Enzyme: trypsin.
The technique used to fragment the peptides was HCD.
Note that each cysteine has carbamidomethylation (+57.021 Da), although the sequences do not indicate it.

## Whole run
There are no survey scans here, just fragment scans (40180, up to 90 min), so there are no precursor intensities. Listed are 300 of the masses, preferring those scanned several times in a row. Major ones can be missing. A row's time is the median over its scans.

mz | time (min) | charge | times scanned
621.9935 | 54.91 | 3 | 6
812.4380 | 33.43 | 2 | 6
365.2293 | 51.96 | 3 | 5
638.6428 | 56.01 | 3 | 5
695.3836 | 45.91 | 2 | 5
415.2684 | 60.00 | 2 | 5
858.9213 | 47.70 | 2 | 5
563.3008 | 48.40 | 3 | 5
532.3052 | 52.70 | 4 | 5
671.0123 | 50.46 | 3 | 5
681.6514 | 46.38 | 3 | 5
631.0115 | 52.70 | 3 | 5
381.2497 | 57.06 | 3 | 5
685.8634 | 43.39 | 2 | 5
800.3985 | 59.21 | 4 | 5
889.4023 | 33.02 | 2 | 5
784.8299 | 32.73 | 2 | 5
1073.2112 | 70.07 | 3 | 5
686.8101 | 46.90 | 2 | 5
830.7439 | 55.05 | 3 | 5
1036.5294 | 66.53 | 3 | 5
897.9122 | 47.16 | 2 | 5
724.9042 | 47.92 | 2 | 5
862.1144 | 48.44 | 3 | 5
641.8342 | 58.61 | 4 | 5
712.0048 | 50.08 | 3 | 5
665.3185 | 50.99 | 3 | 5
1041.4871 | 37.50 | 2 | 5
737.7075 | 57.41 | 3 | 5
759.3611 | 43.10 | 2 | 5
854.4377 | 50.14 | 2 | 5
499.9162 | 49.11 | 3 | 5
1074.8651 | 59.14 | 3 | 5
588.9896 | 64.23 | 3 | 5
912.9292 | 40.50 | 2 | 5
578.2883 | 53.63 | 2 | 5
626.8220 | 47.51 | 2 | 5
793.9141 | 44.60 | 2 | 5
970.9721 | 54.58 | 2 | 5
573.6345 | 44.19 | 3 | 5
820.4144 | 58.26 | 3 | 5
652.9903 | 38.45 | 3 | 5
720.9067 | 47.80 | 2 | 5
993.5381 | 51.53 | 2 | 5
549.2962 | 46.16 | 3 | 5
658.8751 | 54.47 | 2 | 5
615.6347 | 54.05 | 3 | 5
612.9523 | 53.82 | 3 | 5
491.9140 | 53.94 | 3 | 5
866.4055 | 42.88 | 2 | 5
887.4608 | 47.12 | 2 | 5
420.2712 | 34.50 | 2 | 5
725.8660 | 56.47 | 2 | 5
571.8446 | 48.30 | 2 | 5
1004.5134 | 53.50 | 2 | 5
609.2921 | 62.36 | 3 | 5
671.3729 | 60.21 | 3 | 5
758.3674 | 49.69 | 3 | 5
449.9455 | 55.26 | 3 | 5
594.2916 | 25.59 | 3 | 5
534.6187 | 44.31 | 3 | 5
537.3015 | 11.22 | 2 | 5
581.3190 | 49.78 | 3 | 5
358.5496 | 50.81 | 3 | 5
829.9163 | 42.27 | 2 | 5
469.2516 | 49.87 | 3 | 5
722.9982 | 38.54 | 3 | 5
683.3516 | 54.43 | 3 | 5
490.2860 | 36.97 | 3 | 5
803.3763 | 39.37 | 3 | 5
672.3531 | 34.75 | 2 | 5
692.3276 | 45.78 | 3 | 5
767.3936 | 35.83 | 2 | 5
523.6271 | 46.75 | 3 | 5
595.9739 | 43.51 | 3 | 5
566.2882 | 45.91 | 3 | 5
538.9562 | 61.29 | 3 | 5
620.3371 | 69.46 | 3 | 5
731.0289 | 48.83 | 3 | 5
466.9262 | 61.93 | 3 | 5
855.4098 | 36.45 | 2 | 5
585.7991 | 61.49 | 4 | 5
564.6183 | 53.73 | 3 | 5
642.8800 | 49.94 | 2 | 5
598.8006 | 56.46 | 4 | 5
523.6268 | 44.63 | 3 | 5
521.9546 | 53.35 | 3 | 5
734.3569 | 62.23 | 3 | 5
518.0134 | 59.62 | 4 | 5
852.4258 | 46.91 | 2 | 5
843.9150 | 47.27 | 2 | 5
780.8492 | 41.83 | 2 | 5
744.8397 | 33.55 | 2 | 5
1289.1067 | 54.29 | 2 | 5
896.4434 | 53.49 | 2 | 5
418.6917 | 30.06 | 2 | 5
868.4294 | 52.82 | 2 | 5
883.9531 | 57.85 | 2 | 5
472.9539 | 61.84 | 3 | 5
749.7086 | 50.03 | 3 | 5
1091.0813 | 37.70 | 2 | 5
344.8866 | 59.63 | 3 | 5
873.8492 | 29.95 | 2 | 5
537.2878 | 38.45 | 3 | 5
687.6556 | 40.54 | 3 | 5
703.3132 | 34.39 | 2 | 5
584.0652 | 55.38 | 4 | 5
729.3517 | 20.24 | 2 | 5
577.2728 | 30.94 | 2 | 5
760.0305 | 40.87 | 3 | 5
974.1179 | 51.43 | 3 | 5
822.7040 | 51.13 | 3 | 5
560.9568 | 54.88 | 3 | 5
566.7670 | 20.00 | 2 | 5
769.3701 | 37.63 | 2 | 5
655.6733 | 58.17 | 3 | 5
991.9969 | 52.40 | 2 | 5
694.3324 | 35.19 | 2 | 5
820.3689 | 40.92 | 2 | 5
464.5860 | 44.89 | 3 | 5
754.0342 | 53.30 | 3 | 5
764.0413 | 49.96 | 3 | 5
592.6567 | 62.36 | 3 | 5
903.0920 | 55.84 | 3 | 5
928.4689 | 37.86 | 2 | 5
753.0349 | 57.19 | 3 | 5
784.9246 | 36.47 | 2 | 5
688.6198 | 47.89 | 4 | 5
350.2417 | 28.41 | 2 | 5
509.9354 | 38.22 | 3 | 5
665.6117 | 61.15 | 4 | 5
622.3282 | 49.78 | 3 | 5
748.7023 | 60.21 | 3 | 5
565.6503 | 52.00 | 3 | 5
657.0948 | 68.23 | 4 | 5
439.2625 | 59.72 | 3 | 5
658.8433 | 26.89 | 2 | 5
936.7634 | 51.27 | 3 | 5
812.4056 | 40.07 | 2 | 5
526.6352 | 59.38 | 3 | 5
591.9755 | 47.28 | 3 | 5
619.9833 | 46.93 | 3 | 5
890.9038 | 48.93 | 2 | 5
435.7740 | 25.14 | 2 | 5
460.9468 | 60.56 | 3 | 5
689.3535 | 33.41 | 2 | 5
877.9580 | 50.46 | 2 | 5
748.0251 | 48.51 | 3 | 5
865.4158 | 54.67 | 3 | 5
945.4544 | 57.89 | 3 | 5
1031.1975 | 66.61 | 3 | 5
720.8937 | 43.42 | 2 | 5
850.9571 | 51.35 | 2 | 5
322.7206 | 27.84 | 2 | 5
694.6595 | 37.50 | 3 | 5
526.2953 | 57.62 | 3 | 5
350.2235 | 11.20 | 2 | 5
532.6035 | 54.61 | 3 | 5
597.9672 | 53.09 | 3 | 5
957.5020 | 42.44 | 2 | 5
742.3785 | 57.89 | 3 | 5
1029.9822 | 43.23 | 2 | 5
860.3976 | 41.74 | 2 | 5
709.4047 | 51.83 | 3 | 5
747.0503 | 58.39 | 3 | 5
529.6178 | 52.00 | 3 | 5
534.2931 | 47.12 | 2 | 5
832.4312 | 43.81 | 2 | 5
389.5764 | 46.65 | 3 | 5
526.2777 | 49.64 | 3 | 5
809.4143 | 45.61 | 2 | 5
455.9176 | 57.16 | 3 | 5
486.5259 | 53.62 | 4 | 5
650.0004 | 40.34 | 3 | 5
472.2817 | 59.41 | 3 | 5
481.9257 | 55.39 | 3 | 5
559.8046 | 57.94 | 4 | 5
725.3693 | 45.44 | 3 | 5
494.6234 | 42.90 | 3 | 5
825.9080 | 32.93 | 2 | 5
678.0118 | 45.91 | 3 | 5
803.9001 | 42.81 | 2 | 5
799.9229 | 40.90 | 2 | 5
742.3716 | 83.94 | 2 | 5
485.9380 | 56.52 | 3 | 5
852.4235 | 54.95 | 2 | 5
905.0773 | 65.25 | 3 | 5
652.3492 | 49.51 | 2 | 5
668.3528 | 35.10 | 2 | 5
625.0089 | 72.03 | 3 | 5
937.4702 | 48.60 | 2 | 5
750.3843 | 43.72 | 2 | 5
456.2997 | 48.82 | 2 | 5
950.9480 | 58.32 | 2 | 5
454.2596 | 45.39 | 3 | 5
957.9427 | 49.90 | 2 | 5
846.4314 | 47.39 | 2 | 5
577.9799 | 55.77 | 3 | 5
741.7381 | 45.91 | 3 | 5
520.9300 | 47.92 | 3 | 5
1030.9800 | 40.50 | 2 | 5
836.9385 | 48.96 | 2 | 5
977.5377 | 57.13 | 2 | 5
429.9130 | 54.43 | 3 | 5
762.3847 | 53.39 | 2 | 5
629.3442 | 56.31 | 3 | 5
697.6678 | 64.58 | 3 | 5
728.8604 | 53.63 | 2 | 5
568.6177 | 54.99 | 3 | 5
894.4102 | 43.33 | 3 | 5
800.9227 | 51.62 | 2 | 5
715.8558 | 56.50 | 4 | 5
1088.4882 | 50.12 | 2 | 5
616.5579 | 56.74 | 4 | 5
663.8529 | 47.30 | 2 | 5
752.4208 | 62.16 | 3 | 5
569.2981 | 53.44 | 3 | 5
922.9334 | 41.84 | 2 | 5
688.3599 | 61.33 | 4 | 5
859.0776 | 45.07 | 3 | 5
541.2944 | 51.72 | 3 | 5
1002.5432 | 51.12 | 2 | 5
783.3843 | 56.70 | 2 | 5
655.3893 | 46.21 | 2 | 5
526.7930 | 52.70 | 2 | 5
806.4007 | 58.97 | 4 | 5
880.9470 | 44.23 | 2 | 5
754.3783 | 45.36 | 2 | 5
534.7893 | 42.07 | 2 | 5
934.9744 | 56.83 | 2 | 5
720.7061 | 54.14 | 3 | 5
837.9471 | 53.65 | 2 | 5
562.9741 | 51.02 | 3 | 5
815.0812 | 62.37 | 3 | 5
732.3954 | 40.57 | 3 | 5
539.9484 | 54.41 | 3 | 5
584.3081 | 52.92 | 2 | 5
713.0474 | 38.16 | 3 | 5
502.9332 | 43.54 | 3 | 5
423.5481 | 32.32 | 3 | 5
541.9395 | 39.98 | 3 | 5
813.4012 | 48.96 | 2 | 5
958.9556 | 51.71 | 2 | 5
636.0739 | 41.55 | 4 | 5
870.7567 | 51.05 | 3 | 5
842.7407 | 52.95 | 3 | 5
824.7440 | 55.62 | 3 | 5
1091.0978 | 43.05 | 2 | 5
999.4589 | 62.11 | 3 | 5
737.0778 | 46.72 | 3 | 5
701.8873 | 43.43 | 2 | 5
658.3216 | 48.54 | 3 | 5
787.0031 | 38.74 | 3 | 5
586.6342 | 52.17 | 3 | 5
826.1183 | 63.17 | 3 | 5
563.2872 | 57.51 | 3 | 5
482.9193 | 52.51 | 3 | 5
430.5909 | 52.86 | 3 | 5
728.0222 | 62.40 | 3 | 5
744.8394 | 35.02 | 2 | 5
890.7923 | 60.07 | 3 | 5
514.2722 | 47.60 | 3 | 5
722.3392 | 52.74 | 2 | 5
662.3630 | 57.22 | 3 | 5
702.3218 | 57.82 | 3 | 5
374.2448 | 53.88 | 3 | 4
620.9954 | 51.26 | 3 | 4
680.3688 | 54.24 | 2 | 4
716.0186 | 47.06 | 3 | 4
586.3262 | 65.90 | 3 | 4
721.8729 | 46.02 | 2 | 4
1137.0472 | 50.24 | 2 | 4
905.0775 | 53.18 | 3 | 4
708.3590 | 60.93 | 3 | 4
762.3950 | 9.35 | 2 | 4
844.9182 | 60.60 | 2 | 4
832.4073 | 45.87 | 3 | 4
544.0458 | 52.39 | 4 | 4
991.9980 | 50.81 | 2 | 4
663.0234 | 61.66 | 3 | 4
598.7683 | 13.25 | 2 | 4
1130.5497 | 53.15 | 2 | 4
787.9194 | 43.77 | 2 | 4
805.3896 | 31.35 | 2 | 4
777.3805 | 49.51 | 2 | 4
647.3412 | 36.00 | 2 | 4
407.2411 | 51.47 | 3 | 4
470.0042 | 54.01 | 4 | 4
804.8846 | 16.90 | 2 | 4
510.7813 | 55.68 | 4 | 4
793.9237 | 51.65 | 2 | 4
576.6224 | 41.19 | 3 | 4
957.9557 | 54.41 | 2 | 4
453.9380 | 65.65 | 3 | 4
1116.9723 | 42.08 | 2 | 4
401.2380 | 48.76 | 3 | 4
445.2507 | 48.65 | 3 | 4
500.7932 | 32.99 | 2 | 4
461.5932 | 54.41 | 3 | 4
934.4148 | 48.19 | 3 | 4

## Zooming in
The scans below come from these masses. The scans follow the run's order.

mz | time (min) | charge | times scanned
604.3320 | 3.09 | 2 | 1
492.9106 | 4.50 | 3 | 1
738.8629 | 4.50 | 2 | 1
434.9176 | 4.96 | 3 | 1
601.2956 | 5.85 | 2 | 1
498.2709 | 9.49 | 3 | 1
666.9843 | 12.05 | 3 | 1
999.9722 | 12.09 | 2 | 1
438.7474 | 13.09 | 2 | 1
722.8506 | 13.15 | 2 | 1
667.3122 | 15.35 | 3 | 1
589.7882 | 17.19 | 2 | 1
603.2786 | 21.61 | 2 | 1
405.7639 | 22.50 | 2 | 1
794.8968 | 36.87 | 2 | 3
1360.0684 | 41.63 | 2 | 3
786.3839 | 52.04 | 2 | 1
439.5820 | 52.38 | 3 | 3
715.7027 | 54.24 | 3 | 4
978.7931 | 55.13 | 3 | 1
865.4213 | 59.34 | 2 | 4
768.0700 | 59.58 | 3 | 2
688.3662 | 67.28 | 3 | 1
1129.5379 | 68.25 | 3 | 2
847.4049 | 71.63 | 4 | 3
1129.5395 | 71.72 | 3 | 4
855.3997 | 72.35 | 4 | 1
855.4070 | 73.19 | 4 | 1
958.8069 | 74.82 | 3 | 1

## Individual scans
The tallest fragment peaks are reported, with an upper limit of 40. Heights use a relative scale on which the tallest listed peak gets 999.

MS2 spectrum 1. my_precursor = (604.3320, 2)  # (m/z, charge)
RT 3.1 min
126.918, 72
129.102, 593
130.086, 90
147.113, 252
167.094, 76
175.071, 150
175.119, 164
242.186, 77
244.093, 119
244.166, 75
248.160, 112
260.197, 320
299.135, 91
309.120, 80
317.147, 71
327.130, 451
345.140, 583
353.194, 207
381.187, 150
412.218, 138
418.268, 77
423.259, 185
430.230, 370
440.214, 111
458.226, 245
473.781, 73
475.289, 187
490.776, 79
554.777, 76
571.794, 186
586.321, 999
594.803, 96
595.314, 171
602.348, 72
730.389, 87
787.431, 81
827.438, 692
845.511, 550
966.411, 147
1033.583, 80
Interpretation: SSSTPSKATLTK (0.90)
Fragment assignments:
147.11,y(1)
248.16,y(2)
845.51,y(8)
423.26,y(8) 2+
473.78,y(9) 2+
1033.58,y(10)
175.07,b(2)
129.10,y(1)-H2O
130.09,y(1)-NH3
244.09,b(3)-H2O
345.14,b(4)-H2O

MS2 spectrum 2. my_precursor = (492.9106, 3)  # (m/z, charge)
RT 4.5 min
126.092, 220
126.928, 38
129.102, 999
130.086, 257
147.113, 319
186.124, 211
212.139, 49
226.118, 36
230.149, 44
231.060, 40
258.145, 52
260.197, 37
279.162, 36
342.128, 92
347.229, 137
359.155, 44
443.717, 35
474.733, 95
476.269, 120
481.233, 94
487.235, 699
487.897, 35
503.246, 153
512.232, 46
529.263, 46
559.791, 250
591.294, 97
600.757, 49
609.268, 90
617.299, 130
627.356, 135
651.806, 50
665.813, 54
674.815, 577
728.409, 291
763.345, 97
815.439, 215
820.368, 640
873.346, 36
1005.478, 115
Interpretation: KDDLGKGGDDESLK (0.99)
Fragment assignments:
147.11,y(1)
260.20,y(2)
347.23,y(3)
476.27,y(4)
591.29,y(5)
763.35,y(7)
820.37,y(8)
474.73,y(9) 2+
1005.48,y(10)
503.25,y(10) 2+
559.79,y(11) 2+
617.30,y(12) 2+
674.82,y(13) 2+
359.16,b(3)
529.26,b(5)
443.72,b(9) 2+
609.27,b(12) 2+
665.81,b(13) 2+
129.10,y(1)-H2O
130.09,y(1)-NH3
226.12,b(2)-H2O
342.13,b(3)-NH3
512.23,b(5)-NH3
600.76,b(12)-NH3 2+
487.24,parent-NH3 3+
186.12,GK internal
231.06,DD internal

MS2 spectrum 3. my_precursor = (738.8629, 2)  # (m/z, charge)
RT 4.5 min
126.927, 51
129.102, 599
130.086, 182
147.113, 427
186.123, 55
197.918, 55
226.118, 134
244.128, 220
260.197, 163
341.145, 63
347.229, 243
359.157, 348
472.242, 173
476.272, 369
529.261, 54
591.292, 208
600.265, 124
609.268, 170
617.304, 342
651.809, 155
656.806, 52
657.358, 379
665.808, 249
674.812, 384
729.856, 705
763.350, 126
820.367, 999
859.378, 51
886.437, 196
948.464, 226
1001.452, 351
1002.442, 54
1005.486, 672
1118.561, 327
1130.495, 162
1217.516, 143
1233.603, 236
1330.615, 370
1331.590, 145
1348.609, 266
Same neutral mass as scan 2, at another charge and at about the same time. Shared peaks include scan 2's y(3), y(4), y(5), y(7), y(8), y(10), y(12) 2+ and y(13) 2+.
Interpretation: KDDLGKGGDDESLK (0.99)
Fragment assignments:
147.11,y(1)
260.20,y(2)
347.23,y(3)
476.27,y(4)
591.29,y(5)
763.35,y(7)
820.37,y(8)
948.46,y(9)
1005.49,y(10)
1118.56,y(11)
1233.60,y(12)
617.30,y(12) 2+
1348.61,y(13)
674.81,y(13) 2+
244.13,b(2)
359.16,b(3)
472.24,b(4)
529.26,b(5)
657.36,b(6)
886.44,b(9)
1001.45,b(10)
1130.50,b(11)
1217.52,b(12)
609.27,b(12) 2+
1330.62,b(13)
665.81,b(13) 2+
129.10,y(1)-H2O
130.09,y(1)-NH3
1331.59,y(13)-NH3
226.12,b(2)-H2O
341.15,b(3)-H2O
600.27,b(12)-H2O 2+
656.81,b(13)-H2O 2+
729.86,parent-H2O 2+
186.12,GK internal

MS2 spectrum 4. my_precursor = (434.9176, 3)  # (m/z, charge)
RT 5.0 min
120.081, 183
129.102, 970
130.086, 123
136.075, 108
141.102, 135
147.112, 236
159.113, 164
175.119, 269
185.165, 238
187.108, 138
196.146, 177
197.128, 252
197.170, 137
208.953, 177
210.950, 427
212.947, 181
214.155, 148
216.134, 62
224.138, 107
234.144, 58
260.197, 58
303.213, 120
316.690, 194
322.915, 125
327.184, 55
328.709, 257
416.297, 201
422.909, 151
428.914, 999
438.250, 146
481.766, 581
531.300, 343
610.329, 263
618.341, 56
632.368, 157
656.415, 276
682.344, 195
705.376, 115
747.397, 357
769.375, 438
Interpretation: QLVSKDSEIKR (0.99)
Fragment assignments:
175.12,y(1)
303.21,y(2)
416.30,y(3)
632.37,y(5)
316.69,y(5) 2+
747.40,y(6)
438.25,y(7) 2+
481.77,y(8) 2+
531.30,y(9) 2+
224.14,b(2)-H2O
327.18,b(6)-H2O 2+
214.16,a(2)
428.91,parent-H2O 3+

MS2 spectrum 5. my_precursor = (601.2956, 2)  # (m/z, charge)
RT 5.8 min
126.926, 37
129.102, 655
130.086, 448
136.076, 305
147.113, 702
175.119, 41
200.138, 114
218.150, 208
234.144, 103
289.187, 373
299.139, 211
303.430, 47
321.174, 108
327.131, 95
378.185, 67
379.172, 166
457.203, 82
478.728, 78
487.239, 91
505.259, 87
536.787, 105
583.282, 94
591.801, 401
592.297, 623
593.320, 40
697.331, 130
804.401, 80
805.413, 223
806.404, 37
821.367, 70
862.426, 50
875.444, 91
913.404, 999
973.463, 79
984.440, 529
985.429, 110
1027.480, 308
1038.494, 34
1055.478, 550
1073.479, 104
Interpretation: YYVRDTDAAK (0.99)
Fragment assignments:
147.11,y(1)
218.15,y(2)
289.19,y(3)
505.26,y(5)
327.13,b(2)
697.33,b(5)
913.40,b(7)
457.20,b(7) 2+
984.44,b(8)
1055.48,b(9)
129.10,y(1)-H2O
130.09,y(1)-NH3
200.14,y(2)-H2O
299.14,a(2)
1027.48,a(9)
592.30,parent-H2O 2+
136.08,immonium Y

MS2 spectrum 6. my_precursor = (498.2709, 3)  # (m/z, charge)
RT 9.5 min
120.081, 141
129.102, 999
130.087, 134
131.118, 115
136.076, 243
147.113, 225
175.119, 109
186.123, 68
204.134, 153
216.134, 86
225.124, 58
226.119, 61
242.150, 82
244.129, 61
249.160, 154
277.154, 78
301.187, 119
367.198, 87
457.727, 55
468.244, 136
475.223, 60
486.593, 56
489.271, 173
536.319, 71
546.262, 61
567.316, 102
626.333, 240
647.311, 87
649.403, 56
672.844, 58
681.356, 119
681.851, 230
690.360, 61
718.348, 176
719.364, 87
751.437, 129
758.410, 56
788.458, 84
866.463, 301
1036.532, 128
Interpretation: LQSKEEELNFKK (0.99)
Fragment assignments:
147.11,y(1)
536.32,y(4)
649.40,y(5)
1036.53,y(8)
626.33,y(10) 2+
690.36,y(11) 2+
242.15,b(2)
129.10,y(1)-H2O
130.09,y(1)-NH3
681.36,y(11)-H2O 2+
681.85,y(11)-NH3 2+
225.12,b(2)-NH3
301.19,a(3)
120.08,immonium F
Probably mixed in: KDALVTYGK (2+, m/z 497.78): y(2) 204.13, b(2) 244.13, y(3) 367.20, y(4) 468.24, y(5) 567.32, y(7) 751.44, y(8) 866.46

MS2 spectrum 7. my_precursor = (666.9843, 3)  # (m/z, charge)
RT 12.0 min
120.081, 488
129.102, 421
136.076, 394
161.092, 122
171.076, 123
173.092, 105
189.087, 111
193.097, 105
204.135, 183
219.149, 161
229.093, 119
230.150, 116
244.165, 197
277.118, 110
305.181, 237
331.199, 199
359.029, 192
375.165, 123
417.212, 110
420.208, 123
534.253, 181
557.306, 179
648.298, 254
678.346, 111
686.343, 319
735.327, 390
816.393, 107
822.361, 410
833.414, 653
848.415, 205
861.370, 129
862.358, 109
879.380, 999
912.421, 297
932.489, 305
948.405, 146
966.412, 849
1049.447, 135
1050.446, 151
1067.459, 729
Interpretation: TKNNVEFVTSGSSNNDTGK (0.99)
Fragment assignments:
204.14,y(2)
305.18,y(3)
420.21,y(4)
534.25,y(5)
648.30,y(6)
735.33,y(7)
822.36,y(8)
879.38,y(9)
966.41,y(10)
1067.46,y(11)
230.15,b(2)
557.31,b(5)
686.34,b(6)
833.41,b(7)
417.21,b(7) 2+
932.49,b(8)
129.10,y(1)-H2O
861.37,y(9)-H2O
862.36,y(9)-NH3
948.41,y(10)-H2O
1049.45,y(11)-H2O
1050.45,y(11)-NH3
816.39,b(7)-NH3
161.09,TS-CO internal
171.08,TS-H2O internal
189.09,TS internal
229.09,NN internal
277.12,EF internal
120.08,immonium F

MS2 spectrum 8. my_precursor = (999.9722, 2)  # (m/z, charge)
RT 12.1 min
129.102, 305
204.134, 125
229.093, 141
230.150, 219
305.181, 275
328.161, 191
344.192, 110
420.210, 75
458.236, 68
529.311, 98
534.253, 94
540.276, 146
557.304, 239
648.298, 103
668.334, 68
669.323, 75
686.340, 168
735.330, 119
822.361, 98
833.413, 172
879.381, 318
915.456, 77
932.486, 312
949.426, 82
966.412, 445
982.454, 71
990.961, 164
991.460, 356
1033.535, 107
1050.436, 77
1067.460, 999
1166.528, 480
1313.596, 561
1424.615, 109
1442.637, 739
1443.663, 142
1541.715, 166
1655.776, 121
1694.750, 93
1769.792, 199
The same neutral mass as scan 7, in a different charge state and at about the same time. Recurring here: that scan's y(4), y(5), y(6), y(7), y(8), y(9), y(10) and y(11).
Interpretation: TKNNVEFVTSGSSNNDTGK (0.99)
Fragment assignments:
204.13,y(2)
305.18,y(3)
420.21,y(4)
534.25,y(5)
648.30,y(6)
735.33,y(7)
822.36,y(8)
879.38,y(9)
966.41,y(10)
1067.46,y(11)
1166.53,y(12)
1313.60,y(13)
1442.64,y(14)
1541.72,y(15)
1769.79,y(17)
230.15,b(2)
344.19,b(3)
458.24,b(4)
557.30,b(5)
686.34,b(6)
833.41,b(7)
932.49,b(8)
1033.54,b(9)
1694.75,b(16)
129.10,y(1)-H2O
1050.44,y(11)-NH3
1424.62,y(14)-H2O
540.28,b(5)-NH3
668.33,b(6)-H2O
669.32,b(6)-NH3
915.46,b(8)-NH3
529.31,a(5)
990.96,parent-H2O 2+
991.46,parent-NH3 2+
229.09,NN internal
328.16,NNV internal

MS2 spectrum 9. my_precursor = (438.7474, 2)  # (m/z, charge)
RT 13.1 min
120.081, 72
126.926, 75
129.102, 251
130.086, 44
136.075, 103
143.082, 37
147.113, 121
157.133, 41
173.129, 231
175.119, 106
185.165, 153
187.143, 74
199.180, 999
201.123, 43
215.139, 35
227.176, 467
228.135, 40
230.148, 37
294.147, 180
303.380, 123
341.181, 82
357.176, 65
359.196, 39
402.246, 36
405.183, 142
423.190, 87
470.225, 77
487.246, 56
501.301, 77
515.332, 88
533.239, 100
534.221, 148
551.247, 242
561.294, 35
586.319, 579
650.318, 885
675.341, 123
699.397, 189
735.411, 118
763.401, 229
Interpretation: LLVQEM(+15.99)K (0.98)
Fragment assignments:
147.11,y(1)
294.15,y(2)
423.19,y(3)
551.25,y(4)
650.32,y(5)
763.40,y(6)
227.18,b(2)
129.10,y(1)-H2O
130.09,y(1)-NH3
230.15,y(2)-CH4SO
405.18,y(3)-H2O
533.24,y(4)-H2O
534.22,y(4)-NH3
586.32,y(5)-CH4SO
199.18,a(2)
228.14,VQ internal
357.18,VQE internal

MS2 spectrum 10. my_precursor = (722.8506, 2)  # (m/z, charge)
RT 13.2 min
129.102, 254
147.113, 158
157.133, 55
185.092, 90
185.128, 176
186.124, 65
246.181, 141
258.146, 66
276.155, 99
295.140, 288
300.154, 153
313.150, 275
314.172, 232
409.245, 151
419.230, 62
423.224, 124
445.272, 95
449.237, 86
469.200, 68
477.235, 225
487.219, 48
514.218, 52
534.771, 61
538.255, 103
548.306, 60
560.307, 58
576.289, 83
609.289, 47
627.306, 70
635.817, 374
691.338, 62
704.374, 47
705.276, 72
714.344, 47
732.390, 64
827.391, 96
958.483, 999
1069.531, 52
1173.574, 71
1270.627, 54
Interpretation: SSPSQPETADQGKL (0.90)
Fragment assignments:
445.27,y(4)
560.31,y(5)
732.39,y(7)
958.48,y(9)
1173.57,y(11)
1270.63,y(12)
635.82,y(12) 2+
487.22,b(5)
534.77,y(10)-H2O 2+
627.31,y(12)-NH3 2+
469.20,b(5)-H2O
295.14,PSQ-H2O internal
313.15,PSQ internal
514.22,PETAD internal

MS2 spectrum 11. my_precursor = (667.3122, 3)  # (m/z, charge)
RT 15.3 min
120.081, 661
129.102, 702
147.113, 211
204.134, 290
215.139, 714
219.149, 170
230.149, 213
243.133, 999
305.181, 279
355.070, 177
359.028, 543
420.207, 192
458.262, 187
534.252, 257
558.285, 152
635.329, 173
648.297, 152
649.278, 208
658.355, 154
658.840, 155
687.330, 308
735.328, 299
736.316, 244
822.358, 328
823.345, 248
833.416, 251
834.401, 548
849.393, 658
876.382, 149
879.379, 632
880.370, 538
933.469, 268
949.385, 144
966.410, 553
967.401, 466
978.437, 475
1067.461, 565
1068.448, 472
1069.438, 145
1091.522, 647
Against scan 7, the neutral mass is about 0.98 Da heavier. Shared peaks include scan 7's y(4), y(5), y(6), y(7), y(8), y(9), y(10) and y(11). Shifted by that mass: scan 7's b(5) to 558.29, b(6) to 687.33, b(7) to 834.40, b(8) to 933.47.
Interpretation: TKN(+0.98)NVEFVTSGSSNNDTGK (0.60); TKNN(+0.98)VEFVTSGSSNNDTGK (0.40)
The peaks do not settle the modification site.
Fragment assignments, assuming the first:
147.11,y(1)
204.13,y(2)
305.18,y(3)
420.21,y(4)
534.25,y(5)
648.30,y(6)
735.33,y(7)
822.36,y(8)
879.38,y(9)
966.41,y(10)
1067.46,y(11)
230.15,b(2)
558.29,b(5)
687.33,b(6)
834.40,b(7)
933.47,b(8)
129.10,y(1)-H2O
949.39,y(10)-NH3
120.08,immonium F

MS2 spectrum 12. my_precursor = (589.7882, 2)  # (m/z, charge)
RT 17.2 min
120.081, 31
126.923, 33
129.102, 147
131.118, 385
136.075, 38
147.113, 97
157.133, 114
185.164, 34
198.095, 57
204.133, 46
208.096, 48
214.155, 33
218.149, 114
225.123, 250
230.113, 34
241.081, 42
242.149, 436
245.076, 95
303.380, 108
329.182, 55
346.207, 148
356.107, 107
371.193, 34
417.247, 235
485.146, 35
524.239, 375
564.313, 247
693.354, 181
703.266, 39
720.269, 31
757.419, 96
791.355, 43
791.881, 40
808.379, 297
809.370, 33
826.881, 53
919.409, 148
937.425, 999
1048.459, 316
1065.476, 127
Interpretation: IQEDEFAQAK (0.99)
Fragment assignments:
147.11,y(1)
218.15,y(2)
346.21,y(3)
417.25,y(4)
564.31,y(5)
693.35,y(6)
808.38,y(7)
937.43,y(8)
1065.48,y(9)
242.15,b(2)
371.19,b(3)
129.10,y(1)-H2O
329.18,y(3)-NH3
791.36,y(7)-NH3
919.41,y(8)-H2O
1048.46,y(9)-NH3
524.24,y(9)-H2O 2+
225.12,b(2)-NH3
214.16,a(2)
245.08,ED internal
120.08,immonium F

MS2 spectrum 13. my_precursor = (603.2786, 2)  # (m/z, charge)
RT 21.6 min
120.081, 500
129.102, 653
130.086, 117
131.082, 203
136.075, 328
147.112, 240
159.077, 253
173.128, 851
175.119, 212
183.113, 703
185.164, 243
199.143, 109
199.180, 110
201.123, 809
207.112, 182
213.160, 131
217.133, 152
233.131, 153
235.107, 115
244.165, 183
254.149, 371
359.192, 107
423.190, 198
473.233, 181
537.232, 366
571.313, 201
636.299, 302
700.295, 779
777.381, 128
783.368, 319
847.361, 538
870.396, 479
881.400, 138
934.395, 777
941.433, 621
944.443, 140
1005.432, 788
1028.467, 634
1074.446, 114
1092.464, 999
Interpretation: ISASFYNM(+15.99)EK (0.99)
Fragment assignments:
147.11,y(1)
423.19,y(3)
537.23,y(4)
700.30,y(5)
847.36,y(6)
934.40,y(7)
1005.43,y(8)
1092.46,y(9)
201.12,b(2)
359.19,b(4)
783.37,b(7)
129.10,y(1)-H2O
130.09,y(1)-NH3
473.23,y(4)-CH4SO
636.30,y(5)-CH4SO
870.40,y(7)-CH4SO
941.43,y(8)-CH4SO
1028.47,y(9)-CH4SO
1074.45,y(9)-H2O
183.11,b(2)-H2O
254.15,b(3)-H2O
173.13,a(2)
244.17,a(3)
131.08,SA-CO internal
159.08,SA internal
207.11,SF-CO internal
235.11,SF internal
120.08,immonium F
136.08,immonium Y

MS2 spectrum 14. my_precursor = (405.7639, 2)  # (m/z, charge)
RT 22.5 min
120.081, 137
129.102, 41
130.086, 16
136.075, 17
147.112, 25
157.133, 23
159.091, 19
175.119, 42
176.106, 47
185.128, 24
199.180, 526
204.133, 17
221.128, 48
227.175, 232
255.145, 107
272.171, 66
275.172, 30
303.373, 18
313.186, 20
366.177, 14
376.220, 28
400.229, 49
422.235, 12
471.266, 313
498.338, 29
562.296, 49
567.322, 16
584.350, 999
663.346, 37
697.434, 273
Interpretation: ILLAQPR (0.50); IILAQPR (0.50)
The I/L forms fit the peaks equally well.
Fragment assignments, assuming the first:
175.12,y(1)
272.17,y(2)
400.23,y(3)
471.27,y(4)
584.35,y(5)
697.43,y(6)
227.18,b(2)
255.15,y(2)-NH3
567.32,y(5)-NH3
199.18,a(2)
157.13,LA-CO internal
185.13,LA internal
313.19,LAQ internal

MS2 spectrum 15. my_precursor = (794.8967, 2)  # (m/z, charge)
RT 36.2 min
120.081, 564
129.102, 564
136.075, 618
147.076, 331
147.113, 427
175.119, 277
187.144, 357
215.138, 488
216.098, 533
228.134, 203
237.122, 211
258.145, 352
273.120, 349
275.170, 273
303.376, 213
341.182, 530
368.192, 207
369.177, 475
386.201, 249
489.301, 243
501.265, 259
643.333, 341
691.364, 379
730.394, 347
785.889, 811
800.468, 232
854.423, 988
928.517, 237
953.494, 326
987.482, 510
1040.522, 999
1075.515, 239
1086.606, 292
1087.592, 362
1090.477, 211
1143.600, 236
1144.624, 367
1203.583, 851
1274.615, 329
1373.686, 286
Interpretation: QSGLYSVYSDTIQK (0.99)
Fragment assignments:
147.11,y(1)
275.17,y(2)
489.30,y(4)
691.36,y(6)
854.42,y(7)
953.49,y(8)
1040.52,y(9)
1203.58,y(10)
1373.69,y(12)
216.10,b(2)
273.12,b(3)
386.20,b(4)
129.10,y(1)-H2O
258.15,y(2)-NH3
368.19,b(4)-H2O
369.18,b(4)-NH3
785.89,parent-H2O 2+
187.14,TI-CO internal
215.14,TI internal
136.08,immonium Y

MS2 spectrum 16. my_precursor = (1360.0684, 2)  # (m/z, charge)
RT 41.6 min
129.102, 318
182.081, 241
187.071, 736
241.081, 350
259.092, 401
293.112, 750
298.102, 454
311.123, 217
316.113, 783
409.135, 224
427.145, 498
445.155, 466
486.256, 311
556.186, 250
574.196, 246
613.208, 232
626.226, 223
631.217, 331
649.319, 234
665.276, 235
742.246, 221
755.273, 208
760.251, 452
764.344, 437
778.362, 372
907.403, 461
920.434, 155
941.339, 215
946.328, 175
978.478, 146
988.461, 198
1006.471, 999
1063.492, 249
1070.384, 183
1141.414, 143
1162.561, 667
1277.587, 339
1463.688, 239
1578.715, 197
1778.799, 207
Interpretation: unknown

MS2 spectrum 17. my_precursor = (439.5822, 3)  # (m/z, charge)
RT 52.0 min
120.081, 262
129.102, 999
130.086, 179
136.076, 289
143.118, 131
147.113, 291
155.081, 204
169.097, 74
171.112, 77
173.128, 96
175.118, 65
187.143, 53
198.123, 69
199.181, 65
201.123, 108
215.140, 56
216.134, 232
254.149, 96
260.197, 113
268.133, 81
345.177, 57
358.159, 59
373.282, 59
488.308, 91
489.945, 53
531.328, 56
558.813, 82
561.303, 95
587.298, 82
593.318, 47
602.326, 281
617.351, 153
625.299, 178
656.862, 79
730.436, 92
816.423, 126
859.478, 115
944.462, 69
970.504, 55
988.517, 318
Interpretation: ISKEEIEDIIK (0.99)
Fragment assignments:
147.11,y(1)
260.20,y(2)
373.28,y(3)
187.14,y(3) 2+
488.31,y(4)
617.35,y(5)
730.44,y(6)
859.48,y(7)
988.52,y(8)
558.81,y(9) 2+
602.33,y(10) 2+
201.12,b(2)
587.30,b(5)
944.46,b(8)
129.10,y(1)-H2O
130.09,y(1)-NH3
970.50,y(8)-H2O
593.32,y(10)-H2O 2+
173.13,a(2)
198.12,SK-H2O internal
216.13,SK internal
345.18,SKE internal
358.16,IED internal

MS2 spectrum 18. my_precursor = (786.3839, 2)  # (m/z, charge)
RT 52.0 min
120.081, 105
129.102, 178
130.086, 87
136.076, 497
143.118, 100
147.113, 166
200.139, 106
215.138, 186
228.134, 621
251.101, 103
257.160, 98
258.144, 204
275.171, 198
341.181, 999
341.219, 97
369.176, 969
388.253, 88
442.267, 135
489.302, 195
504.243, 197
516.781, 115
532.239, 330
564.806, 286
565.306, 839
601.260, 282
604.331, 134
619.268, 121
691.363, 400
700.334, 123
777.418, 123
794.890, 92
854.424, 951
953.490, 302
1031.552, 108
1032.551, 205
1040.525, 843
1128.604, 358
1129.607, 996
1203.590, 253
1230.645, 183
Relative to scan 15, this peptide measures about 17.03 Da lighter. Shared peaks include scan 15's y(1), y(2), y(4), y(6), y(7), y(8), y(9) and y(10). Shifted by that mass: scan 15's b(4) to 369.18.
Interpretation: (-17.03)-QSGLYSVYSDTIQK (0.99)
Fragment assignments:
147.11,y(1)
275.17,y(2)
388.25,y(3)
489.30,y(4)
604.33,y(5)
691.36,y(6)
854.42,y(7)
953.49,y(8)
1040.53,y(9)
1203.59,y(10)
369.18,b(4)
532.24,b(5)
619.27,b(6)
129.10,y(1)-H2O
130.09,y(1)-NH3
257.16,y(2)-H2O
258.14,y(2)-NH3
601.26,b(6)-H2O
700.33,b(7)-H2O
341.18,a(4)
504.24,a(5)
215.14,TI internal
251.10,YS internal
136.08,immonium Y
Probably mixed in: LNITPPASPVFGASAK (2+, m/z 785.44): b(2) 228.13, b(3) 341.22, b(4) 442.27, y(11) 1031.55, y(12) 1128.60

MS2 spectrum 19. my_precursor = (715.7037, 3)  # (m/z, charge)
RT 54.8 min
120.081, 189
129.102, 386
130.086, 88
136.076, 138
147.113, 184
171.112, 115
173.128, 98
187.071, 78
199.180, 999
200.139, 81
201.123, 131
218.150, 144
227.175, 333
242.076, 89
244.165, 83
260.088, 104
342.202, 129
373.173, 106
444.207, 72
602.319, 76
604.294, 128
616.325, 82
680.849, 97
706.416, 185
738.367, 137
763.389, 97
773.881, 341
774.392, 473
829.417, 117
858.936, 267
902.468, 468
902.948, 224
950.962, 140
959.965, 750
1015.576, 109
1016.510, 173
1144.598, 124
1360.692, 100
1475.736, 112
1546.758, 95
Interpretation: LLDSGLADTDEIKGIEQEAK (0.99)
Fragment assignments:
147.11,y(1)
218.15,y(2)
604.29,y(5)
774.39,y(7)
1015.58,y(9)
1360.69,y(12)
680.85,y(12) 2+
1475.74,y(13)
738.37,y(13) 2+
1546.76,y(14)
773.88,y(14) 2+
858.94,y(16) 2+
959.97,y(18) 2+
1016.51,y(19) 2+
227.18,b(2)
342.20,b(3)
129.10,y(1)-H2O
130.09,y(1)-NH3
200.14,y(2)-H2O
201.12,y(2)-NH3
950.96,y(18)-H2O 2+
199.18,a(2)
171.11,GL internal
187.07,AD internal
242.08,DSG-H2O internal
260.09,DSG internal
373.17,LDSG internal

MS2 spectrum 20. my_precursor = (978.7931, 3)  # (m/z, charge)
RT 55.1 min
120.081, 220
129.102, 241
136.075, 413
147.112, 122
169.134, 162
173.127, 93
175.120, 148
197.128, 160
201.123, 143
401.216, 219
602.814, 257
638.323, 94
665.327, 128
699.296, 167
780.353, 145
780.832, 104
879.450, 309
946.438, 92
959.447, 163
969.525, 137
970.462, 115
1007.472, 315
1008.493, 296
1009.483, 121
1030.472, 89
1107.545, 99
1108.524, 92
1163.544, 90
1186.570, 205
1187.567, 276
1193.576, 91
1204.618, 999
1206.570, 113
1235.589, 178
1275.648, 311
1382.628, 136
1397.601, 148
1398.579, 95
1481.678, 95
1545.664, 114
Interpretation: VTEDGKETFTCEYVAPVEGAYQVDVK (0.90)
Fragment assignments:
147.11,y(1)
879.45,y(8)
1008.49,y(9)
1204.62,y(11)
602.81,y(11) 2+
1275.65,y(12)
638.32,y(12) 2+
201.12,b(2)
1007.47,b(9)
1108.52,b(10)
1397.60,b(12)
699.30,b(12) 2+
780.83,b(13) 2+
129.10,y(1)-H2O
173.13,a(2)
169.13,PV-CO internal
197.13,PV internal
120.08,immonium F
136.08,immonium Y
Probably mixed in: LGIEYM(+15.99)DINLDTYPER (2+, m/z 979.46): y(1) 175.12, y(3) 401.22, y(5) 665.33, y(6) 780.35, y(10) 1235.59, y(11) 1382.63

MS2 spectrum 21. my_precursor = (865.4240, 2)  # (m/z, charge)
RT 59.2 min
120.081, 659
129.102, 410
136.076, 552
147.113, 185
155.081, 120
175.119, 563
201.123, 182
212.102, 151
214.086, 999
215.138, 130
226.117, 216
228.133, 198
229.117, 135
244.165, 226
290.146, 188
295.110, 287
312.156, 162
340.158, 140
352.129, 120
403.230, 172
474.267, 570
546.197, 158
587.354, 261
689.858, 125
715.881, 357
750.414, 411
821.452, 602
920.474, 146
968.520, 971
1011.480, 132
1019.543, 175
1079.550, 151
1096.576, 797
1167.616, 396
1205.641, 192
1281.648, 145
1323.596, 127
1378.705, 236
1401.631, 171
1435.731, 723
Interpretation: FM(+15.99)GPNAQFAYIALDR (0.99)
Fragment assignments:
175.12,y(1)
290.15,y(2)
403.23,y(3)
474.27,y(4)
587.35,y(5)
750.41,y(6)
821.45,y(7)
968.52,y(8)
1096.58,y(9)
1167.62,y(10)
1281.65,y(11)
1378.71,y(12)
689.86,y(12) 2+
1435.73,y(13)
295.11,b(2)
352.13,b(3)
1079.55,y(9)-NH3
546.20,b(5)-NH3
155.08,GP internal
201.12,LD-CO internal
212.10,PN internal
229.12,LD internal
120.08,immonium F
136.08,immonium Y

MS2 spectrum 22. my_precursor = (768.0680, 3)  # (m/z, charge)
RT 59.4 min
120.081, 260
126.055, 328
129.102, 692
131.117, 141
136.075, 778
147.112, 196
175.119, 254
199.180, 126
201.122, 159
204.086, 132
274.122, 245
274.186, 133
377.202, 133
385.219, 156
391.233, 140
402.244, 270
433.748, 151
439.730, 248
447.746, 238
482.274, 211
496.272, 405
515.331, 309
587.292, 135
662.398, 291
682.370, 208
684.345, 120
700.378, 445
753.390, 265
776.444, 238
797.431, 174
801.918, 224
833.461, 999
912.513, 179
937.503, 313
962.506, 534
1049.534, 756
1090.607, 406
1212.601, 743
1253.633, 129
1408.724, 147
Interpretation: ICGQKLPPPVYSEGNFIQVR (0.65); LCGQKLPPPVYSEGNFIQVR (0.25)
The I/L forms fit the peaks equally well.
Fragment assignments, assuming the first:
175.12,y(1)
274.19,y(2)
402.24,y(3)
515.33,y(4)
662.40,y(5)
776.44,y(6)
833.46,y(7)
962.51,y(8)
1049.53,y(9)
1212.60,y(10)
1408.72,y(12)
753.39,y(13) 2+
801.92,y(14) 2+
274.12,b(2)
587.29,b(5)
700.38,b(6)
797.43,b(7)
447.75,b(8) 2+
496.27,b(9) 2+
1090.61,b(10)
385.22,y(3)-NH3
682.37,b(6)-H2O
391.23,PPPV internal
120.08,immonium F
136.08,immonium Y

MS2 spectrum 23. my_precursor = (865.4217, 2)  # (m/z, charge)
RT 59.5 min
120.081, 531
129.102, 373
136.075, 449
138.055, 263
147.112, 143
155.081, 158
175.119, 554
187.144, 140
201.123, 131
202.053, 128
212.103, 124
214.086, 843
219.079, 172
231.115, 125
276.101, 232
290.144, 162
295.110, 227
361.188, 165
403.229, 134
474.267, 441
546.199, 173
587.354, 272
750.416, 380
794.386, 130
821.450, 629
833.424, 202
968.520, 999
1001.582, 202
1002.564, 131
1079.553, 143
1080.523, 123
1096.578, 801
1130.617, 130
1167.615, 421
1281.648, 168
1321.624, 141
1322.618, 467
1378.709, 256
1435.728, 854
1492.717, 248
Same precursor as scan 21 and at about the same time. The peaks in common include scan 21's y(6), y(7), y(8), y(9), y(10), y(11), y(12) and y(13).
Interpretation: FM(+15.99)GPNAQFAYIALDR (0.99)
Fragment assignments:
175.12,y(1)
290.14,y(2)
403.23,y(3)
474.27,y(4)
587.35,y(5)
750.42,y(6)
821.45,y(7)
968.52,y(8)
1096.58,y(9)
1167.62,y(10)
1281.65,y(11)
1378.71,y(12)
1435.73,y(13)
295.11,b(2)
1079.55,y(9)-NH3
231.12,b(2)-CH4SO
546.20,b(5)-NH3
833.42,parent-CH4SO 2+
155.08,GP internal
212.10,PN internal
120.08,immonium F
136.08,immonium Y

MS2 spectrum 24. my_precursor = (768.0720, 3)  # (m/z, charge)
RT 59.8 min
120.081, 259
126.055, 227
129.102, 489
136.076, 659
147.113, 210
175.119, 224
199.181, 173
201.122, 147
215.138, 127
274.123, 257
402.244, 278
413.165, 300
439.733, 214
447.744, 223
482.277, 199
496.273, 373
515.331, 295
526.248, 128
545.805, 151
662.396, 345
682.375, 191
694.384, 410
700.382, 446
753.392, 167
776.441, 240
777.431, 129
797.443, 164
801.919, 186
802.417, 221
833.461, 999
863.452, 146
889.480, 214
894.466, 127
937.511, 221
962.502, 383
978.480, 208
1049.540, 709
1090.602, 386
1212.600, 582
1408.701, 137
Interpretation: ICGQKLPPPVYSEGNFIQVR (0.70); LCGQKLPPPVYSEGNFIQVR (0.30)
The I/L forms fit the peaks equally well.
Fragment assignments, assuming the first:
175.12,y(1)
402.24,y(3)
515.33,y(4)
662.40,y(5)
776.44,y(6)
833.46,y(7)
962.50,y(8)
1049.54,y(9)
1212.60,y(10)
1408.70,y(12)
753.39,y(13) 2+
801.92,y(14) 2+
274.12,b(2)
700.38,b(6)
797.44,b(7)
447.74,b(8) 2+
496.27,b(9) 2+
1090.60,b(10)
545.81,b(10) 2+
682.38,b(6)-H2O
120.08,immonium F
136.08,immonium Y
802.42,y(14) 2+ isotope

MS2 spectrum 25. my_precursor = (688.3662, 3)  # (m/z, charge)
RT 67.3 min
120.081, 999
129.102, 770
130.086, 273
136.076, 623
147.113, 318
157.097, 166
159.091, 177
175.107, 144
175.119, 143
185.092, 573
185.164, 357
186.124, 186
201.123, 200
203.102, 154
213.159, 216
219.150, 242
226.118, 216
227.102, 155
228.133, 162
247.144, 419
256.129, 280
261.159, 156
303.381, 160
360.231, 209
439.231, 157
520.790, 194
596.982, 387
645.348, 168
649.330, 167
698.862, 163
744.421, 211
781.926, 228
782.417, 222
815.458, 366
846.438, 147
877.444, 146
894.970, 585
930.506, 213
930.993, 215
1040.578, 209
Interpretation: TTAPEGLQEEIDKLVAGYK at M+1 (0.90)
Fragment assignments:
147.11,y(1)
781.93,y(14) 2+
846.44,y(15) 2+
894.97,y(16) 2+
596.98,y(16) 3+
203.10,b(2)
129.10,y(1)-H2O
130.09,y(1)-NH3
185.09,b(2)-H2O
256.13,b(3)-H2O
175.11,a(2)
228.13,VAG internal
136.08,immonium Y

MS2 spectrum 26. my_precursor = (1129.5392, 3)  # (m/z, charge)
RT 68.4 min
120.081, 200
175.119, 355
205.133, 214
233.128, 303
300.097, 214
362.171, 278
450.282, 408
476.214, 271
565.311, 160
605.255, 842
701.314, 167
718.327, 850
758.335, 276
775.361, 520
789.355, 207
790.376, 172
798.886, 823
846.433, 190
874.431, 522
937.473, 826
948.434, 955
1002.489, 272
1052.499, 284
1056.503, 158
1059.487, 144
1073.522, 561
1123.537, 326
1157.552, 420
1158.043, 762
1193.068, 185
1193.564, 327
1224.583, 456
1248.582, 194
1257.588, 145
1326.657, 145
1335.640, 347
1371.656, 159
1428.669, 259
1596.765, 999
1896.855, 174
Interpretation: AFENELSVQAPVGFWDPAGFTADGSVEDFKR (0.90)
Fragment assignments:
175.12,y(1)
450.28,y(3)
565.31,y(4)
937.47,y(8)
1052.50,y(9)
1123.54,y(10)
1224.58,y(11)
1371.66,y(12)
1428.67,y(13)
1596.77,y(15)
798.89,y(15) 2+
790.38,y(15)-NH3 2+
120.08,immonium F

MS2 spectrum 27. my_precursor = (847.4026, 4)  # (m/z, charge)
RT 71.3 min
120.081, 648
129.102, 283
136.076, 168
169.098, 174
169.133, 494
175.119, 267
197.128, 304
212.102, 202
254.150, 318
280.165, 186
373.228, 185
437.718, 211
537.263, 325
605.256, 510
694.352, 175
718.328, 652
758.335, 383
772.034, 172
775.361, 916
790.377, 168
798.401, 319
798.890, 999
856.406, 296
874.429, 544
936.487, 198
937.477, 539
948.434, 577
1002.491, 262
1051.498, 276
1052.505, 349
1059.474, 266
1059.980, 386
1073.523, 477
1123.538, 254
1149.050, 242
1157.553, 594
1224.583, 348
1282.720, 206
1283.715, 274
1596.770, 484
The same neutral mass as scan 26, at another charge, but 3 min later. Shared peaks include that scan's y(1), y(8), y(9), y(10), y(11), y(15) and y(15) 2+.
Interpretation: AFENELSVQAPVGFWDPAGFTADGSVEDFKR (0.90)
Fragment assignments:
175.12,y(1)
694.35,y(5)
937.48,y(8)
1052.51,y(9)
1123.54,y(10)
1224.58,y(11)
1596.77,y(15)
798.89,y(15) 2+
856.41,y(16) 2+
1051.50,y(19) 2+
790.38,y(22) 3+
254.15,PVG internal
120.08,immonium F

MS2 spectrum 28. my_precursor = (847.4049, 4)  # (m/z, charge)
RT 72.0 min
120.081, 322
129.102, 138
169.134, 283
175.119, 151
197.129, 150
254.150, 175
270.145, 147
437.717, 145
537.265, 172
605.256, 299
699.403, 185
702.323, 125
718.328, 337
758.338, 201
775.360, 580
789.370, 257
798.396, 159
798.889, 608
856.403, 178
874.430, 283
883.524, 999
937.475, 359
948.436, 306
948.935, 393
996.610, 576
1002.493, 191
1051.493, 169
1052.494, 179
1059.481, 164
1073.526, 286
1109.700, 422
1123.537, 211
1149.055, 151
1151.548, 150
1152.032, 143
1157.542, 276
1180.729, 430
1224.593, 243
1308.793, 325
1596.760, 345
Same neutral mass as scan 26, in a different charge state, but 4 min later. The peaks in common include that scan's y(1), y(8), y(9), y(10), y(11), y(15) and y(15) 2+.
Interpretation: AFENELSVQAPVGFWDPAGFTADGSVEDFKR (0.90)
Fragment assignments:
175.12,y(1)
937.48,y(8)
1052.49,y(9)
1123.54,y(10)
1224.59,y(11)
1596.76,y(15)
798.89,y(15) 2+
856.40,y(16) 2+
1051.49,y(19) 2+
254.15,PVG internal
702.32,PVGFWD internal
120.08,immonium F

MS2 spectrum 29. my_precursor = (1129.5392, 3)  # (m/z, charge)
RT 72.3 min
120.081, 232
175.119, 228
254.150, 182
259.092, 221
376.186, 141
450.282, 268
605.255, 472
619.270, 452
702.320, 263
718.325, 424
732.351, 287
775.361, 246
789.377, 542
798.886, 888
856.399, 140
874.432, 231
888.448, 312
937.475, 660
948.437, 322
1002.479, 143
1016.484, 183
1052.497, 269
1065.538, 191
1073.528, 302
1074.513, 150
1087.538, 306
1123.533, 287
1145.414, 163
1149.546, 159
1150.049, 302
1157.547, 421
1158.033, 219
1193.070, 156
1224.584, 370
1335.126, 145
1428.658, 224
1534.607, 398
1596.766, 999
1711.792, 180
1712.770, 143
The same precursor as scan 26, but 4 min later. Recurring here: that scan's y(1), y(3), y(8), y(9), y(10), y(11), y(15) and y(15) 2+.
Interpretation: AFENELSVQAPVGFWDPAGFTADGSVEDFKR (0.90)
Fragment assignments:
175.12,y(1)
450.28,y(3)
937.48,y(8)
1052.50,y(9)
1123.53,y(10)
1224.58,y(11)
1596.77,y(15)
798.89,y(15) 2+
1711.79,y(16)
856.40,y(16) 2+
1149.55,y(21) 2+
254.15,PVG internal
702.32,PVGFWD internal
120.08,immonium F
1150.05,y(21) 2+ isotope

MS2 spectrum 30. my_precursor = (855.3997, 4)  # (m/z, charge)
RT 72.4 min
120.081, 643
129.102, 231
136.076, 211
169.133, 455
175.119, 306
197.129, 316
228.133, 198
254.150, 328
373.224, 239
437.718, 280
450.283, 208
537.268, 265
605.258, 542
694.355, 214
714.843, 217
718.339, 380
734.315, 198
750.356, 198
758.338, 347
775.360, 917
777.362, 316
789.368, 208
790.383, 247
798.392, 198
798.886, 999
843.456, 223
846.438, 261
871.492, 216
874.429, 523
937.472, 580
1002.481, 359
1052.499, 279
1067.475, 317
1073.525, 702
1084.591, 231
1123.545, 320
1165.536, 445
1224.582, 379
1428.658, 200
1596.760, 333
Interpretation: AFENELSVQAPVGFW(+31.99)DPAGFTADGSVEDFKR (0.35)
Fragment assignments:
175.12,y(1)
450.28,y(3)
694.36,y(5)
937.47,y(8)
1052.50,y(9)
1123.55,y(10)
1224.58,y(11)
1428.66,y(13)
714.84,y(13) 2+
750.36,y(14) 2+
1596.76,y(15)
798.89,y(15) 2+
1067.48,y(19) 2+
1165.54,y(21) 2+
777.36,y(21) 3+
790.38,y(15)-NH3 2+
169.13,PV-CO internal
197.13,PV internal
228.13,VQ internal
254.15,PVG internal
734.32,PVGFW(+31.99)D internal
120.08,immonium F

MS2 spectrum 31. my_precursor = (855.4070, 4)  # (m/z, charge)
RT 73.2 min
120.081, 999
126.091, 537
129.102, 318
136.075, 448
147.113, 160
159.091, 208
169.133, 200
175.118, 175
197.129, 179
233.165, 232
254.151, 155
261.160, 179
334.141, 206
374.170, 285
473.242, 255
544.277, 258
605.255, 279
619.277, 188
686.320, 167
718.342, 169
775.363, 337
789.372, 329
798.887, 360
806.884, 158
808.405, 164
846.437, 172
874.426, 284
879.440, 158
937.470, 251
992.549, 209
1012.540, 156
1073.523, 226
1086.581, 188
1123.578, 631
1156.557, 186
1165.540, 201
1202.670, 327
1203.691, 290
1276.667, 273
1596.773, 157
Interpretation: AFENELSVQAPVGFW(+31.99)DPAGFTADGSVEDFKR (0.35)
Fragment assignments:
175.12,y(1)
937.47,y(8)
686.32,y(12) 2+
1596.77,y(15)
798.89,y(15) 2+
1165.54,y(21) 2+
254.15,PVG internal
120.08,immonium F
159.09,immonium W

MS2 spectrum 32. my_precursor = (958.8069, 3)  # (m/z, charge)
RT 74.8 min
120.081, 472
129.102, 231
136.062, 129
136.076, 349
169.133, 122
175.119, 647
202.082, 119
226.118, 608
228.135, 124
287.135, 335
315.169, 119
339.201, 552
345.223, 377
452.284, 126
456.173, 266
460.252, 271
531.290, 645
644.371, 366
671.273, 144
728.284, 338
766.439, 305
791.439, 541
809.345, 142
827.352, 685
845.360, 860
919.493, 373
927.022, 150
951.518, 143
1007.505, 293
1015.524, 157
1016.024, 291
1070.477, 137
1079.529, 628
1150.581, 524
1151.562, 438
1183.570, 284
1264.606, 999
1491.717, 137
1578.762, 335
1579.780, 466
Interpretation: EGTDASQGVPQLISNINACQFIADAVR (0.99)
Fragment assignments:
175.12,y(1)
345.22,y(3)
460.25,y(4)
531.29,y(5)
644.37,y(6)
791.44,y(7)
919.49,y(8)
1079.53,y(9)
1264.61,y(11)
1578.76,y(14)
1015.52,y(18) 2+
845.36,b(9)
1070.48,b(11)
456.17,b(5)-H2O
728.28,b(8)-H2O
827.35,b(9)-H2O
202.08,SN internal
226.12,PQ internal
228.14,NI internal
287.14,ASQ internal
339.20,PQL internal
452.28,PQLI internal
120.08,immonium F
1016.02,y(18) 2+ isotope

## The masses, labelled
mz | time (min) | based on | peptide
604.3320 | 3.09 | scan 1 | SSSTPSKATLTK
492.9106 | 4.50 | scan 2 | KDDLGKGGDDESLK
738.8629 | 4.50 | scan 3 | KDDLGKGGDDESLK
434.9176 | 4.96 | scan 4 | QLVSKDSEIKR
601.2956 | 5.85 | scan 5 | YYVRDTDAAK
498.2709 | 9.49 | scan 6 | LQSKEEELNFKK
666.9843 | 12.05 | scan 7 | TKNNVEFVTSGSSNNDTGK
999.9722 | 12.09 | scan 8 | TKNNVEFVTSGSSNNDTGK
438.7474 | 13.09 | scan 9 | LLVQEM(+15.99)K
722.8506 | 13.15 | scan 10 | SSPSQPETADQGKL
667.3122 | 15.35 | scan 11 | TKN(+0.98)NVEFVTSGSSNNDTGK (site uncertain)
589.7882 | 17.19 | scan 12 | IQEDEFAQAK
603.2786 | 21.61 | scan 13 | ISASFYNM(+15.99)EK
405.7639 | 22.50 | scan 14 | ILLAQPR (I or L uncertain)
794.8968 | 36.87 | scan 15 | QSGLYSVYSDTIQK
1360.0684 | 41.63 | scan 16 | unassigned
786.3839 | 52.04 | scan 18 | (-17.03)-QSGLYSVYSDTIQK
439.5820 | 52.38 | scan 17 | ISKEEIEDIIK
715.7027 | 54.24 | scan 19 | LLDSGLADTDEIKGIEQEAK
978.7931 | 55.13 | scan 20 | VTEDGKETFTCEYVAPVEGAYQVDVK
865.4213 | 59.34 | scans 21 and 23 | FM(+15.99)GPNAQFAYIALDR
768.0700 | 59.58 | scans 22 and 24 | ICGQKLPPPVYSEGNFIQVR (I or L uncertain)
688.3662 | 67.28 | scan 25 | TTAPEGLQEEIDKLVAGYK at M+1
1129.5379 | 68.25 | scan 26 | AFENELSVQAPVGFWDPAGFTADGSVEDFKR
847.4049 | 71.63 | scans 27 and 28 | AFENELSVQAPVGFWDPAGFTADGSVEDFKR
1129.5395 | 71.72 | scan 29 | AFENELSVQAPVGFWDPAGFTADGSVEDFKR
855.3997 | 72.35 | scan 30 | AFENELSVQAPVGFW(+31.99)DPAGFTADGSVEDFKR (only a guess)
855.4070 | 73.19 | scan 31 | AFENELSVQAPVGFW(+31.99)DPAGFTADGSVEDFKR (only a guess)
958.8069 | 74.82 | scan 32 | EGTDASQGVPQLISNINACQFIADAVR